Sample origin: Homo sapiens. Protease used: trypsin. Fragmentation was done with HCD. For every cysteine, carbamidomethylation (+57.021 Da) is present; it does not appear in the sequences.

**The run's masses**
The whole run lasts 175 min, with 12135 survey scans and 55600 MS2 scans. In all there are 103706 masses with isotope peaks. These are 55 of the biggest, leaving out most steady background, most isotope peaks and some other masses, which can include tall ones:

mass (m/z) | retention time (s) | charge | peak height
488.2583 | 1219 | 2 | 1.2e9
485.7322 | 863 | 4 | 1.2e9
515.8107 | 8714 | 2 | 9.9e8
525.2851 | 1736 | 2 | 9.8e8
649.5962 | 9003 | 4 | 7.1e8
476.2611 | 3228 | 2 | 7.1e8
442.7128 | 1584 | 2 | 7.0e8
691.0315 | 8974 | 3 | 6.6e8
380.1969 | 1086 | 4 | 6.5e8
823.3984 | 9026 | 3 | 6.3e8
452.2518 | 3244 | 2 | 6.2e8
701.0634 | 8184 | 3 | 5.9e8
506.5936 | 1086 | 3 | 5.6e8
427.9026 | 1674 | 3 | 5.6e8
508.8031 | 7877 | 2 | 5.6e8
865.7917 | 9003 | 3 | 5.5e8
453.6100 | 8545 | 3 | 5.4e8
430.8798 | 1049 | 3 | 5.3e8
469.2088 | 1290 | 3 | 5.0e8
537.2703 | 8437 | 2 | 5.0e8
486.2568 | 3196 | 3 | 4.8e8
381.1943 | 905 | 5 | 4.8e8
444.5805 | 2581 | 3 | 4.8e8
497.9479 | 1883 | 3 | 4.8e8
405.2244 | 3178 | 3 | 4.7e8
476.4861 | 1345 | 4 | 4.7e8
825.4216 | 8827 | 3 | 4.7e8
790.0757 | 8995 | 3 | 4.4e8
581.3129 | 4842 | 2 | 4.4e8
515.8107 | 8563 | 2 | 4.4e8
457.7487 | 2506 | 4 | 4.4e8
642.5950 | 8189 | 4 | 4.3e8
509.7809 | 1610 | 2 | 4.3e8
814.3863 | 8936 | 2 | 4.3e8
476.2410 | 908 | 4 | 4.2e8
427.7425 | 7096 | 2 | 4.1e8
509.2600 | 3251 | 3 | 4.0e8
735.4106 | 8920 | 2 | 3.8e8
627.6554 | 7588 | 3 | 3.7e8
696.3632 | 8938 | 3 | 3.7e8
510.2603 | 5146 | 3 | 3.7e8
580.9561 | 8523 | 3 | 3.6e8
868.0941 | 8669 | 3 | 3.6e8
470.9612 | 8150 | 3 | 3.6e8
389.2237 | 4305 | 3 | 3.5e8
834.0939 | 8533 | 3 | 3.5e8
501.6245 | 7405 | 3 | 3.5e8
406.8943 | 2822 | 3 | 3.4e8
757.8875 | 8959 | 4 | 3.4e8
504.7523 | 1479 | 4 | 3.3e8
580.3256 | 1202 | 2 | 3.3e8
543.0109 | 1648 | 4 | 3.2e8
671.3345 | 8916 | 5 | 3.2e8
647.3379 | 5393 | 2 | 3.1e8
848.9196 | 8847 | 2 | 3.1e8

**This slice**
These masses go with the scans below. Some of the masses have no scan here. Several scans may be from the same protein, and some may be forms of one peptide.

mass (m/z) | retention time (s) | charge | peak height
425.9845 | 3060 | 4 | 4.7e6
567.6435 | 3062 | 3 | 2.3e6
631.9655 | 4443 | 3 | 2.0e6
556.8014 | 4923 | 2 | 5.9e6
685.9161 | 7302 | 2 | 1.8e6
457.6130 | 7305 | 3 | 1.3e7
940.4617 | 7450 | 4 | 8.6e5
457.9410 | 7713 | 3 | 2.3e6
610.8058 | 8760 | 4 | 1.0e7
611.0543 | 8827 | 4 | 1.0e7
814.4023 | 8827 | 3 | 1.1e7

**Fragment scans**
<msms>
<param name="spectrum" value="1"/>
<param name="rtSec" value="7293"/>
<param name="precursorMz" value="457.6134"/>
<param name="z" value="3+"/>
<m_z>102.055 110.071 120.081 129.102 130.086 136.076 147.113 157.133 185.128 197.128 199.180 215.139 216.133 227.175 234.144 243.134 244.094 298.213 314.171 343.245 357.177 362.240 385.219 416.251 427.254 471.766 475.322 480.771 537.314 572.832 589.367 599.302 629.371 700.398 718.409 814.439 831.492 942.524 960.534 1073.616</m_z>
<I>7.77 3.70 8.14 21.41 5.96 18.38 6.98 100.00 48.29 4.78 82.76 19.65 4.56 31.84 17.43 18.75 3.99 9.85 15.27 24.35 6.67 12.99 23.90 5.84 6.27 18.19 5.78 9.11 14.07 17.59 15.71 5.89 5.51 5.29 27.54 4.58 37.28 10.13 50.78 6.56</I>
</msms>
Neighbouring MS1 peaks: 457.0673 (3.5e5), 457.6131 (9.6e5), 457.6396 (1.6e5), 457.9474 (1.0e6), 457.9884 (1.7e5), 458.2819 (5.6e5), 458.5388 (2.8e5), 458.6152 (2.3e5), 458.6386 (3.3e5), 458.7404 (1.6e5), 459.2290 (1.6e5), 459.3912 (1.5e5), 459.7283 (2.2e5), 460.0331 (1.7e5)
Potential peptides:
#1 ILAIELENLKSK	0.99
Protein: Shootin-1 (SHTN1, A0MZ66)
Peak identities: Imm-E at 102.06; y1-H2O+ at 129.10; y1-NH3+ at 130.09; y1+ at 147.11; internal-LA-CO at 157.13; internal-LA at 185.13; a2+ at 199.18; internal-IE-CO at 215.14; y2-H2O+ at 216.13; b2+ at 227.18; y2+ at 234.14; internal-IE at 243.13; internal-EN at 244.09; b3+ at 298.21; internal-AIE at 314.17; internal-LEN at 357.18; y3+ at 362.24; y7++ at 416.25; internal-LAIE at 427.25; y8-H2O++ at 471.77; y4+ at 475.32; y8++ at 480.77; y9++ at 537.31; y10++ at 572.83; y5+ at 589.37; y11++ at 629.37; y6-H2O+ at 700.40; y6+ at 718.41; y7+ at 831.49; y8-H2O+ at 942.52; y8+ at 960.53; y9+ at 1073.62

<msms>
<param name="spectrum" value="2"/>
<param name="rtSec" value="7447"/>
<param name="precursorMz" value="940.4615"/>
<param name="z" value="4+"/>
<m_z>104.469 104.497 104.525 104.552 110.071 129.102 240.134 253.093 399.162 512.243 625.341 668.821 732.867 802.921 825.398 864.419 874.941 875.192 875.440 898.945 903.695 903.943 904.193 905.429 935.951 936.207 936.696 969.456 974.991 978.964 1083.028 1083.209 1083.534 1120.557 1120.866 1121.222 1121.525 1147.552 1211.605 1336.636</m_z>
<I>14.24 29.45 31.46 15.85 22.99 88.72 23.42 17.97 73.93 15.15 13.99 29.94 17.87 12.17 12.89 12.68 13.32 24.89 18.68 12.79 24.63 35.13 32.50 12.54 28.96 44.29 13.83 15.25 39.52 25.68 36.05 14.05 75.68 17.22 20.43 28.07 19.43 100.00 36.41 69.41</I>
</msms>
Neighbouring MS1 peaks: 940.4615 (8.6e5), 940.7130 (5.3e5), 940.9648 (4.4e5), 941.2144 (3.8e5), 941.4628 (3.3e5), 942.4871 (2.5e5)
Potential peptides:
#1 ISHMVIEEVNFMQNHLEIEKTCRESAEALATK selected as M+1	0.35
#2 ISHMVIEEVN(deam)FMQNHLEIEKTCRESAEALATK	0.05
#3 ISHMVIEEVNFMQN(deam)HLEIEKTCRESAEALATK	0.05
Either deamidation, or the instrument picked a heavier isotope.
Protein: Shootin-1 (SHTN1, A0MZ66), if the peptide is right
Peak identities (first sequence): Imm-H at 110.07; y1-H2O+ at 129.10; y12++ at 668.82; y13++ at 732.87; b15++ at 905.43; prec-NH3++++ at 935.95; prec-NH3++++ M+1 at 936.21; y17++ at 974.99; b18++ at 1083.03; b18++ M+1 at 1083.53; b19++ at 1147.55; b20++ at 1211.61; y12+ at 1336.64

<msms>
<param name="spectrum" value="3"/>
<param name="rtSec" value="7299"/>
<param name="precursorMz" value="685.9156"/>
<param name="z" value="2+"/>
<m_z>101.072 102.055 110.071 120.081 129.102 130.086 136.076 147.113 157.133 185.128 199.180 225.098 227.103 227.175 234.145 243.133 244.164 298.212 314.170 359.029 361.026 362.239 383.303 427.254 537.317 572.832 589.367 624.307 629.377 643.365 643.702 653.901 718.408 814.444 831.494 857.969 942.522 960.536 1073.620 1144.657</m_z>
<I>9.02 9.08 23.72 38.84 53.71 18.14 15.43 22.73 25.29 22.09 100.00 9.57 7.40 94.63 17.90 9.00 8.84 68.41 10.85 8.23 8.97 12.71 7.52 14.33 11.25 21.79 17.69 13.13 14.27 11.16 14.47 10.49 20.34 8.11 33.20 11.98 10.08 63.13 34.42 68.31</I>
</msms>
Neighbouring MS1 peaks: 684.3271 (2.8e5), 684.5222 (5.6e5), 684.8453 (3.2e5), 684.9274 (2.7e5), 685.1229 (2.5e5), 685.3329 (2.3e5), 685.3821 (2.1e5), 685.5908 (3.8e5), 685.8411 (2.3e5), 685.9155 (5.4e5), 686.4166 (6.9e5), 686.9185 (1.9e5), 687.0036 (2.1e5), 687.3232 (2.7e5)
Same neutral mass as scan 1, in a different charge state and at about the same time. The peaks in common include that scan's y5+, y6+, y7+, y8+, y9+, y9++, y10++ and y11++.
Potential peptides:
#1 ILAIELENLKSK	0.99
Protein: Shootin-1 (SHTN1, A0MZ66)
Peak identities: Imm-E at 102.06; y1-H2O+ at 129.10; y1-NH3+ at 130.09; y1+ at 147.11; internal-LA-CO at 157.13; internal-LA at 185.13; a2+ at 199.18; b2+ at 227.18; y2+ at 234.15; internal-IE at 243.13; b3+ at 298.21; internal-AIE at 314.17; y3+ at 362.24; internal-LAIE at 427.25; y9++ at 537.32; y10++ at 572.83; y5+ at 589.37; y11++ at 629.38; y6+ at 718.41; y7+ at 831.49; y8-H2O+ at 942.52; y8+ at 960.54; y9+ at 1073.62; y10+ at 1144.66

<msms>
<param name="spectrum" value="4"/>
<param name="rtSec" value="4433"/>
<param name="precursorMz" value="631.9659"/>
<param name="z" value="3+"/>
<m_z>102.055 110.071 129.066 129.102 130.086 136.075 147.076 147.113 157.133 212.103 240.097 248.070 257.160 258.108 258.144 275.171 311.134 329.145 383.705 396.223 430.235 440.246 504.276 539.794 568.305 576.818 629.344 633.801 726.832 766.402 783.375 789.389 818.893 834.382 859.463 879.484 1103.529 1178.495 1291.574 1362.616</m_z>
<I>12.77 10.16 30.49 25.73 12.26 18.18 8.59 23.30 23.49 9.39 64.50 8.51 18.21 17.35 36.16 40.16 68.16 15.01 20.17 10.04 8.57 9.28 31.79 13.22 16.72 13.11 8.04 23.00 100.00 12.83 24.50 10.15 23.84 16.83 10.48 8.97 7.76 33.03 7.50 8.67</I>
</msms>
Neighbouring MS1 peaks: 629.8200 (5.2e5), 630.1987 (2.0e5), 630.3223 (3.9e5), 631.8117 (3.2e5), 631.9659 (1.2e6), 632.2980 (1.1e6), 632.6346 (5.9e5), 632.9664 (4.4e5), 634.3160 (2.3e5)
Potential peptides:
#1 EQAIGEYEDLRAEN(deam)QK	0.98
Protein: Shootin-1 (SHTN1, A0MZ66)
Peak identities: a1+ at 102.06; y1-H2O+ at 129.10; y1-NH3+ at 130.09; Imm-Y at 136.08; y1+ at 147.11; b2-H2O+ at 240.10; y2-H2O+ at 257.16; b2+ at 258.11; y2-NH3+ at 258.14; y2+ at 275.17; b3-H2O+ at 311.13; b3+ at 329.15; y7++ at 430.24; y10++ at 633.80; y12++ at 726.83; y13++ at 783.38; y14++ at 818.89; y7+ at 859.46; y9+ at 1103.53

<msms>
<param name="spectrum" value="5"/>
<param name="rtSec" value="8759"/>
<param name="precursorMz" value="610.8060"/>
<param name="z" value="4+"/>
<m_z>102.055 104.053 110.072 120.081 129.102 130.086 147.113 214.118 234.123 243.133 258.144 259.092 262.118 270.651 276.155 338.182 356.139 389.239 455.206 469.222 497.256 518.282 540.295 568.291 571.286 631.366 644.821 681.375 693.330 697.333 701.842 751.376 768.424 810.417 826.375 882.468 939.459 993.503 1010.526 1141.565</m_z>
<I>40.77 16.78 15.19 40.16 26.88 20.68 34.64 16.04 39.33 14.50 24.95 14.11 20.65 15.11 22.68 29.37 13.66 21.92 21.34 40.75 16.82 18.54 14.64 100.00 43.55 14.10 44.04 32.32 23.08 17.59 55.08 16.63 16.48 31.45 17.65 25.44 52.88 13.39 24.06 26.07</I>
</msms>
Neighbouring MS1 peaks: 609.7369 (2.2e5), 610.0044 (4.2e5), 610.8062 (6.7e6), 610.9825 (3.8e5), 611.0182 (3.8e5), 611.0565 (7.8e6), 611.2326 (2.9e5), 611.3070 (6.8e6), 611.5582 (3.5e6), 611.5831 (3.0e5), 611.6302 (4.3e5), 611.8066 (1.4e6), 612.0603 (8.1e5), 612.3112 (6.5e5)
Potential peptides:
#1 ISHMVIEEVNFMQNHLEIEK	0.99
Protein: Shootin-1 (SHTN1, A0MZ66)
Peak identities: Imm-E at 102.06; Imm-M at 104.05; Imm-H at 110.07; Imm-F at 120.08; y1-H2O+ at 129.10; y1-NH3+ at 130.09; y1+ at 147.11; internal-VN at 214.12; internal-NF-CO at 234.12; internal-IE at 243.13; y2-H2O+ at 258.14; internal-EE at 259.09; internal-NF at 262.12; y2+ at 276.16; b3+ at 338.18; internal-SHM at 356.14; y3+ at 389.24; internal-SHMV at 455.21; b4+ at 469.22; y8-NH3++ at 497.26; y4+ at 518.28; a5+ at 540.30; b5+ at 568.29; y9++ at 571.29; y5+ at 631.37; y10++ at 644.82; b6+ at 681.38; y11-NH3++ at 693.33; y11++ at 701.84; y12++ at 751.38; y6+ at 768.42; b7+ at 810.42; y7+ at 882.47; b8+ at 939.46; y8-NH3+ at 993.50; y8+ at 1010.53; y9+ at 1141.57

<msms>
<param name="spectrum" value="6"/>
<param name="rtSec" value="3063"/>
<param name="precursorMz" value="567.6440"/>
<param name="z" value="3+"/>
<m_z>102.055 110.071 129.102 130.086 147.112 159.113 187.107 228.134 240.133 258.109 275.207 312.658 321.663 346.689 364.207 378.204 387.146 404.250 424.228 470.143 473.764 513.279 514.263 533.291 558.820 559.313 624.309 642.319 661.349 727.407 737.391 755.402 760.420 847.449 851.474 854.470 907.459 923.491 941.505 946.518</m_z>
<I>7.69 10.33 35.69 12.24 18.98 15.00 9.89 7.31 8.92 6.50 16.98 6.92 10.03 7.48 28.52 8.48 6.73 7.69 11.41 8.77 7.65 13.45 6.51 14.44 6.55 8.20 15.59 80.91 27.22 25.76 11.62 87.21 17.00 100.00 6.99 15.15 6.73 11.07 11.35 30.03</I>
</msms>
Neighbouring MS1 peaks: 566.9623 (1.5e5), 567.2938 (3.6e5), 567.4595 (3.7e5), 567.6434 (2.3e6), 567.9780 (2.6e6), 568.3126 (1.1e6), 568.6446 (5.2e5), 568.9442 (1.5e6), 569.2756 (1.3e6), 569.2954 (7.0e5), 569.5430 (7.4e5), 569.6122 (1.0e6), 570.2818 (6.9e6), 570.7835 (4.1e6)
Potential peptides:
#1 ELRDQIVSVQEEKK	0.99
Protein: Shootin-1 (SHTN1, A0MZ66)
Peak identities: a1+ at 102.06; y1-H2O+ at 129.10; y1-NH3+ at 130.09; y1+ at 147.11; internal-VS-CO at 159.11; internal-VS at 187.11; internal-VQ at 228.13; internal-QE at 258.11; y2+ at 275.21; b5-H2O++ at 312.66; b5++ at 321.66; b6++ at 378.20; y3+ at 404.25; y7++ at 424.23; y8++ at 473.76; internal-LRDQ at 513.28; b4+ at 514.26; y4+ at 533.29; b5-H2O+ at 624.31; b5+ at 642.32; y5+ at 661.35; a6+ at 727.41; b6-H2O+ at 737.39; b6+ at 755.40; y6+ at 760.42; y7+ at 847.45; b7+ at 854.47; b8-H2O+ at 923.49; b8+ at 941.51; y8+ at 946.52

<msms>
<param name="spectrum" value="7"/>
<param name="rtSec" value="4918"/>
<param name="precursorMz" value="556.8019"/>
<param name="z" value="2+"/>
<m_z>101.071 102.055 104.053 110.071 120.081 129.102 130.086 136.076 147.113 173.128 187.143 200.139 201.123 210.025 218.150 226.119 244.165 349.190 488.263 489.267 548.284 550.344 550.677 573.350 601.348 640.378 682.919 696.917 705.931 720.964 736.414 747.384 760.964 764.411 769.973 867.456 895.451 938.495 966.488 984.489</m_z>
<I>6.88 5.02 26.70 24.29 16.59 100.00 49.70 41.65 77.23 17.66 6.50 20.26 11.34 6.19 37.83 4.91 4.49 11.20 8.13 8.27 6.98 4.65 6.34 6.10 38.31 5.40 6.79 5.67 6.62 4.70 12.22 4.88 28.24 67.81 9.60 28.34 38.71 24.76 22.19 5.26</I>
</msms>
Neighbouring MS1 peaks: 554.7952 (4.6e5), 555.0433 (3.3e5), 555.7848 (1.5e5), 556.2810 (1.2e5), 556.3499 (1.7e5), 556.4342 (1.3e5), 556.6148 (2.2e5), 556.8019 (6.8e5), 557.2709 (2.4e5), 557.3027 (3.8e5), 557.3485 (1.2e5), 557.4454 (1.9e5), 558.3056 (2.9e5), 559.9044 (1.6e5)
Potential peptides:
#1 RISMLYMAK	0.99
Protein: Shootin-1 (SHTN1, A0MZ66)
Peak identities: Imm-M at 104.05; y1-H2O+ at 129.10; y1-NH3+ at 130.09; Imm-Y at 136.08; y1+ at 147.11; y2-H2O+ at 200.14; y2-NH3+ at 201.12; y2+ at 218.15; y3+ at 349.19; b4+ at 488.26; prec-NH3++ at 548.28; a5+ at 573.35; b5+ at 601.35; a6+ at 736.41; b6-NH3+ at 747.38; b6+ at 764.41; a7+ at 867.46; b7+ at 895.45; a8+ at 938.50; b8+ at 966.49

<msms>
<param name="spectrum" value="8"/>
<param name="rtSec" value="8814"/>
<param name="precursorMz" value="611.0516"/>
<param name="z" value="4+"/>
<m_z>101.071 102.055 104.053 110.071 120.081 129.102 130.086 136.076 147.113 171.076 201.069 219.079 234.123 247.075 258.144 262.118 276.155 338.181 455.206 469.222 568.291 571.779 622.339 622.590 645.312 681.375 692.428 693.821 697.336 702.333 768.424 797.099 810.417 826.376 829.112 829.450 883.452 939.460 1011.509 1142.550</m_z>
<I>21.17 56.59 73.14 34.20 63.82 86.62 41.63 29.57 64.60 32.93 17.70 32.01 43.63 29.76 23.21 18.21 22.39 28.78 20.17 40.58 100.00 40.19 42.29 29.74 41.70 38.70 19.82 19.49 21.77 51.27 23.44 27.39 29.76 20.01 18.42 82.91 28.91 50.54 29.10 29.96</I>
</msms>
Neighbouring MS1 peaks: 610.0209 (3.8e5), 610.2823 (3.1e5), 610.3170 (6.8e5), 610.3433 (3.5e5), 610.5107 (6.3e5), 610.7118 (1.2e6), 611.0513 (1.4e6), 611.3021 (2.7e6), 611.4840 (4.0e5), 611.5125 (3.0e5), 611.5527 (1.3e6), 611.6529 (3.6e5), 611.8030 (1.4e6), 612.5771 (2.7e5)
Against scan 5, this peptide measures about 0.98 Da heavier. Shared peaks include scan 5's b4+, b5+, b6+, b7+, b8+, y1+, y2+ and y6+. Moved by the same mass, divided by the ion's charge: scan 5's y7+ to 883.45, y8+ to 1011.51, y9+ to 1142.55, y9++ to 571.78, y10++ to 645.31.
Potential peptides:
#1 ISHMVIEEVNFMQN(deam)HLEIEK	0.98
Protein: Shootin-1 (SHTN1, A0MZ66)
Peak identities: Imm-Q at 101.07; Imm-E at 102.06; Imm-M at 104.05; Imm-H at 110.07; Imm-F at 120.08; y1-H2O+ at 129.10; y1-NH3+ at 130.09; y1+ at 147.11; internal-NF-CO at 234.12; y2-H2O+ at 258.14; internal-NF at 262.12; y2+ at 276.16; b3+ at 338.18; internal-SHMV at 455.21; b4+ at 469.22; b5+ at 568.29; y9++ at 571.78; y10++ at 645.31; b6+ at 681.38; y11-NH3++ at 693.82; y11++ at 702.33; y6+ at 768.42; b7+ at 810.42; y7+ at 883.45; b8+ at 939.46; y8+ at 1011.51; y9+ at 1142.55

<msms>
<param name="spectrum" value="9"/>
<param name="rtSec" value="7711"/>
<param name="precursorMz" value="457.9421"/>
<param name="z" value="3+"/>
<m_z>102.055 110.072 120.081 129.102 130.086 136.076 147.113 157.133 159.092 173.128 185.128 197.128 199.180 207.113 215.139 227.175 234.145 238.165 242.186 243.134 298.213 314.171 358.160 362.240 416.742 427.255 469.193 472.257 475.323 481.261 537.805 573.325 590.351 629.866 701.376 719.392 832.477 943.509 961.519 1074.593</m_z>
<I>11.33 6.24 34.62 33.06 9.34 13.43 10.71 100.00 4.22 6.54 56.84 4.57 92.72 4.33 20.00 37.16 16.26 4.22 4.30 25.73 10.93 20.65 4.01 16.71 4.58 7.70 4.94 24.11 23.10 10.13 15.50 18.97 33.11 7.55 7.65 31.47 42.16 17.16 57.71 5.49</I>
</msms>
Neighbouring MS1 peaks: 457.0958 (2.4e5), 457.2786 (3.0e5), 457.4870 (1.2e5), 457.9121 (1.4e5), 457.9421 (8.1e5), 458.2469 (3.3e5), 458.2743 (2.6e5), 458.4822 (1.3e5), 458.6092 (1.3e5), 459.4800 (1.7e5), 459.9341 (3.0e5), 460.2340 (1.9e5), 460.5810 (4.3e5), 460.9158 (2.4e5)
Relative to scan 1, this peptide measures about 0.99 Da heavier. The peaks in common include that scan's b2+, b3+, y1+, y2+, y3+ and y4+. Shifted by that mass, divided by the ion's charge: that scan's y5+ to 590.35, y6+ to 719.39, y7+ to 832.48, y7++ to 416.74, y8+ to 961.52.
Potential peptides:
#1 ILAIELEN(deam)LKSK	0.99
Protein: Shootin-1 (SHTN1, A0MZ66)
Peak identities: Imm-E at 102.06; y1-H2O+ at 129.10; y1-NH3+ at 130.09; y1+ at 147.11; internal-LA-CO at 157.13; internal-LA at 185.13; a2+ at 199.18; internal-IE-CO at 215.14; b2+ at 227.18; y2+ at 234.15; y4++ at 238.17; internal-LK at 242.19; internal-IE at 243.13; b3+ at 298.21; internal-AIE at 314.17; internal-LEN(deam) at 358.16; y3+ at 362.24; y7++ at 416.74; internal-LAIE at 427.26; y8-H2O++ at 472.26; y4+ at 475.32; y8++ at 481.26; y9++ at 537.81; y10++ at 573.33; y5+ at 590.35; y11++ at 629.87; y6-H2O+ at 701.38; y6+ at 719.39; y7+ at 832.48; y8-H2O+ at 943.51; y8+ at 961.52

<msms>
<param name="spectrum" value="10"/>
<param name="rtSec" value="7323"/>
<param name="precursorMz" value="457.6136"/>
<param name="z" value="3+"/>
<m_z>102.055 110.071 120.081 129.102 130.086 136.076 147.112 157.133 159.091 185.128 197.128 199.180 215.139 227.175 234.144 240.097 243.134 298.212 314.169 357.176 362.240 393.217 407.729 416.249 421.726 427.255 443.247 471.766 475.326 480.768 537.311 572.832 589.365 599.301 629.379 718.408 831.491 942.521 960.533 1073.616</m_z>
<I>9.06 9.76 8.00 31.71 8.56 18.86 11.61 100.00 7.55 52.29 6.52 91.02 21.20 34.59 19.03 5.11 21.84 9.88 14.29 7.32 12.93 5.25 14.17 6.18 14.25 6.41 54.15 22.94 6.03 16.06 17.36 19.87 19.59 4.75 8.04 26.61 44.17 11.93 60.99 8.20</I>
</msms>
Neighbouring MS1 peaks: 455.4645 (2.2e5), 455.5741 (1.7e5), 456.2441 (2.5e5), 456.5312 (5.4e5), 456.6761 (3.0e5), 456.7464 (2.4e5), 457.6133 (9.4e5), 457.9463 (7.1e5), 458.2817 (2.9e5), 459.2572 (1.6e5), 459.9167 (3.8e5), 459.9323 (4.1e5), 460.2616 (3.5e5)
The same precursor as scan 1. Recurring here: that scan's y7+, y7++, y8+, y8++, y9+, y9++, y10++ and y11++.
Potential peptides:
#1 ILAIELENLKSK	0.99
Protein: Shootin-1 (SHTN1, A0MZ66)
Peak identities: Imm-E at 102.06; y1-H2O+ at 129.10; y1-NH3+ at 130.09; y1+ at 147.11; internal-LA-CO at 157.13; internal-LA at 185.13; a2+ at 199.18; internal-IE-CO at 215.14; b2+ at 227.18; y2+ at 234.14; internal-IE at 243.13; b3+ at 298.21; internal-AIE at 314.17; internal-LEN at 357.18; y3+ at 362.24; y7++ at 416.25; internal-LAIE at 427.26; y8-H2O++ at 471.77; y4+ at 475.33; y8++ at 480.77; y9++ at 537.31; y10++ at 572.83; y5+ at 589.37; y11++ at 629.38; y6+ at 718.41; y7+ at 831.49; y8-H2O+ at 942.52; y8+ at 960.53; y9+ at 1073.62

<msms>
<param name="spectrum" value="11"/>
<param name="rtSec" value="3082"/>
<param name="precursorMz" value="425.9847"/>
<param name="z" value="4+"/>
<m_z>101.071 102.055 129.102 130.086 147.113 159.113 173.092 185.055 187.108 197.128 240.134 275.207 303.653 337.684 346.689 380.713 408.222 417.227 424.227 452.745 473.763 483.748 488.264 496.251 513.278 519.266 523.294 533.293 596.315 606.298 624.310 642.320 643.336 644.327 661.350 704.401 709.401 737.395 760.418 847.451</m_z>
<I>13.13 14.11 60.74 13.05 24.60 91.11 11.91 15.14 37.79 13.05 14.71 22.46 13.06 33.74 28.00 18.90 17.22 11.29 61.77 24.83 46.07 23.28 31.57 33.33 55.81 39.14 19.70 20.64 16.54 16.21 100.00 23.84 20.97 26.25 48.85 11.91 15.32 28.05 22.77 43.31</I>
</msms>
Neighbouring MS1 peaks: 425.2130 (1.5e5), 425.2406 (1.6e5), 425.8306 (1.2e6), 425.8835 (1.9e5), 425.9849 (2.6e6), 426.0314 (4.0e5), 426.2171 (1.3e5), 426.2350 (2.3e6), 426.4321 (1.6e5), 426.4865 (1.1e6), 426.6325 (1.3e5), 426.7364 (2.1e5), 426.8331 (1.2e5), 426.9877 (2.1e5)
The same neutral mass as scan 6, at another charge and at about the same time. The peaks in common include scan 6's y1+, y2+, y4+, y5+, y6+, y7+, y7++ and y8++.
Potential peptides:
#1 ELRDQIVSVQEEKK	0.99
Protein: Shootin-1 (SHTN1, A0MZ66)
Peak identities: Imm-Q at 101.07; a1+ at 102.06; y1-H2O+ at 129.10; y1-NH3+ at 130.09; y1+ at 147.11; internal-VS-CO at 159.11; internal-VS at 187.11; y2+ at 275.21; y6++ at 380.71; y7++ at 424.23; y8++ at 473.76; b4-H2O+ at 496.25; internal-LRDQ at 513.28; y4+ at 533.29; b5-H2O+ at 624.31; b5+ at 642.32; y5-H2O+ at 643.34; y5-NH3+ at 644.33; y5+ at 661.35; b6-H2O+ at 737.40; y6+ at 760.42; y7+ at 847.45

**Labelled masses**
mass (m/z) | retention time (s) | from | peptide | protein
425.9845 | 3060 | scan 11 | ELRDQIVSVQEEKK | SHTN1
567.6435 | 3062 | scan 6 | ELRDQIVSVQEEKK | SHTN1
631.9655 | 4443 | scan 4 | EQAIGEYEDLRAEN(deam)QK | SHTN1
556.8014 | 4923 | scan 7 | RISMLYMAK | SHTN1
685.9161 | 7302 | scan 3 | ILAIELENLKSK | SHTN1
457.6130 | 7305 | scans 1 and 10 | ILAIELENLKSK | SHTN1
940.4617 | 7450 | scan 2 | ISHMVIEEVNFMQNHLEIEKTCRESAEALATK selected as M+1 (only a guess) | SHTN1, if the peptide is right
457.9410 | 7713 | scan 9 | ILAIELEN(deam)LKSK | SHTN1
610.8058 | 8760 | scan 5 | ISHMVIEEVNFMQNHLEIEK | SHTN1
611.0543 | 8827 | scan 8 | ISHMVIEEVNFMQN(deam)HLEIEK | SHTN1
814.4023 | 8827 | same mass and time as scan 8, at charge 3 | ISHMVIEEVNFMQN(deam)HLEIEK | SHTN1

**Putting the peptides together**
- Scans 1, 3, 4, 5, 6, 7, 8, 9, 10 and 11: 5 peptides of Shootin-1 (SHTN1, A0MZ66). These scans cover residues 18-33, 58-77, 99-107 and 146-171 of its 631 residues. Scan 2 may belong here too.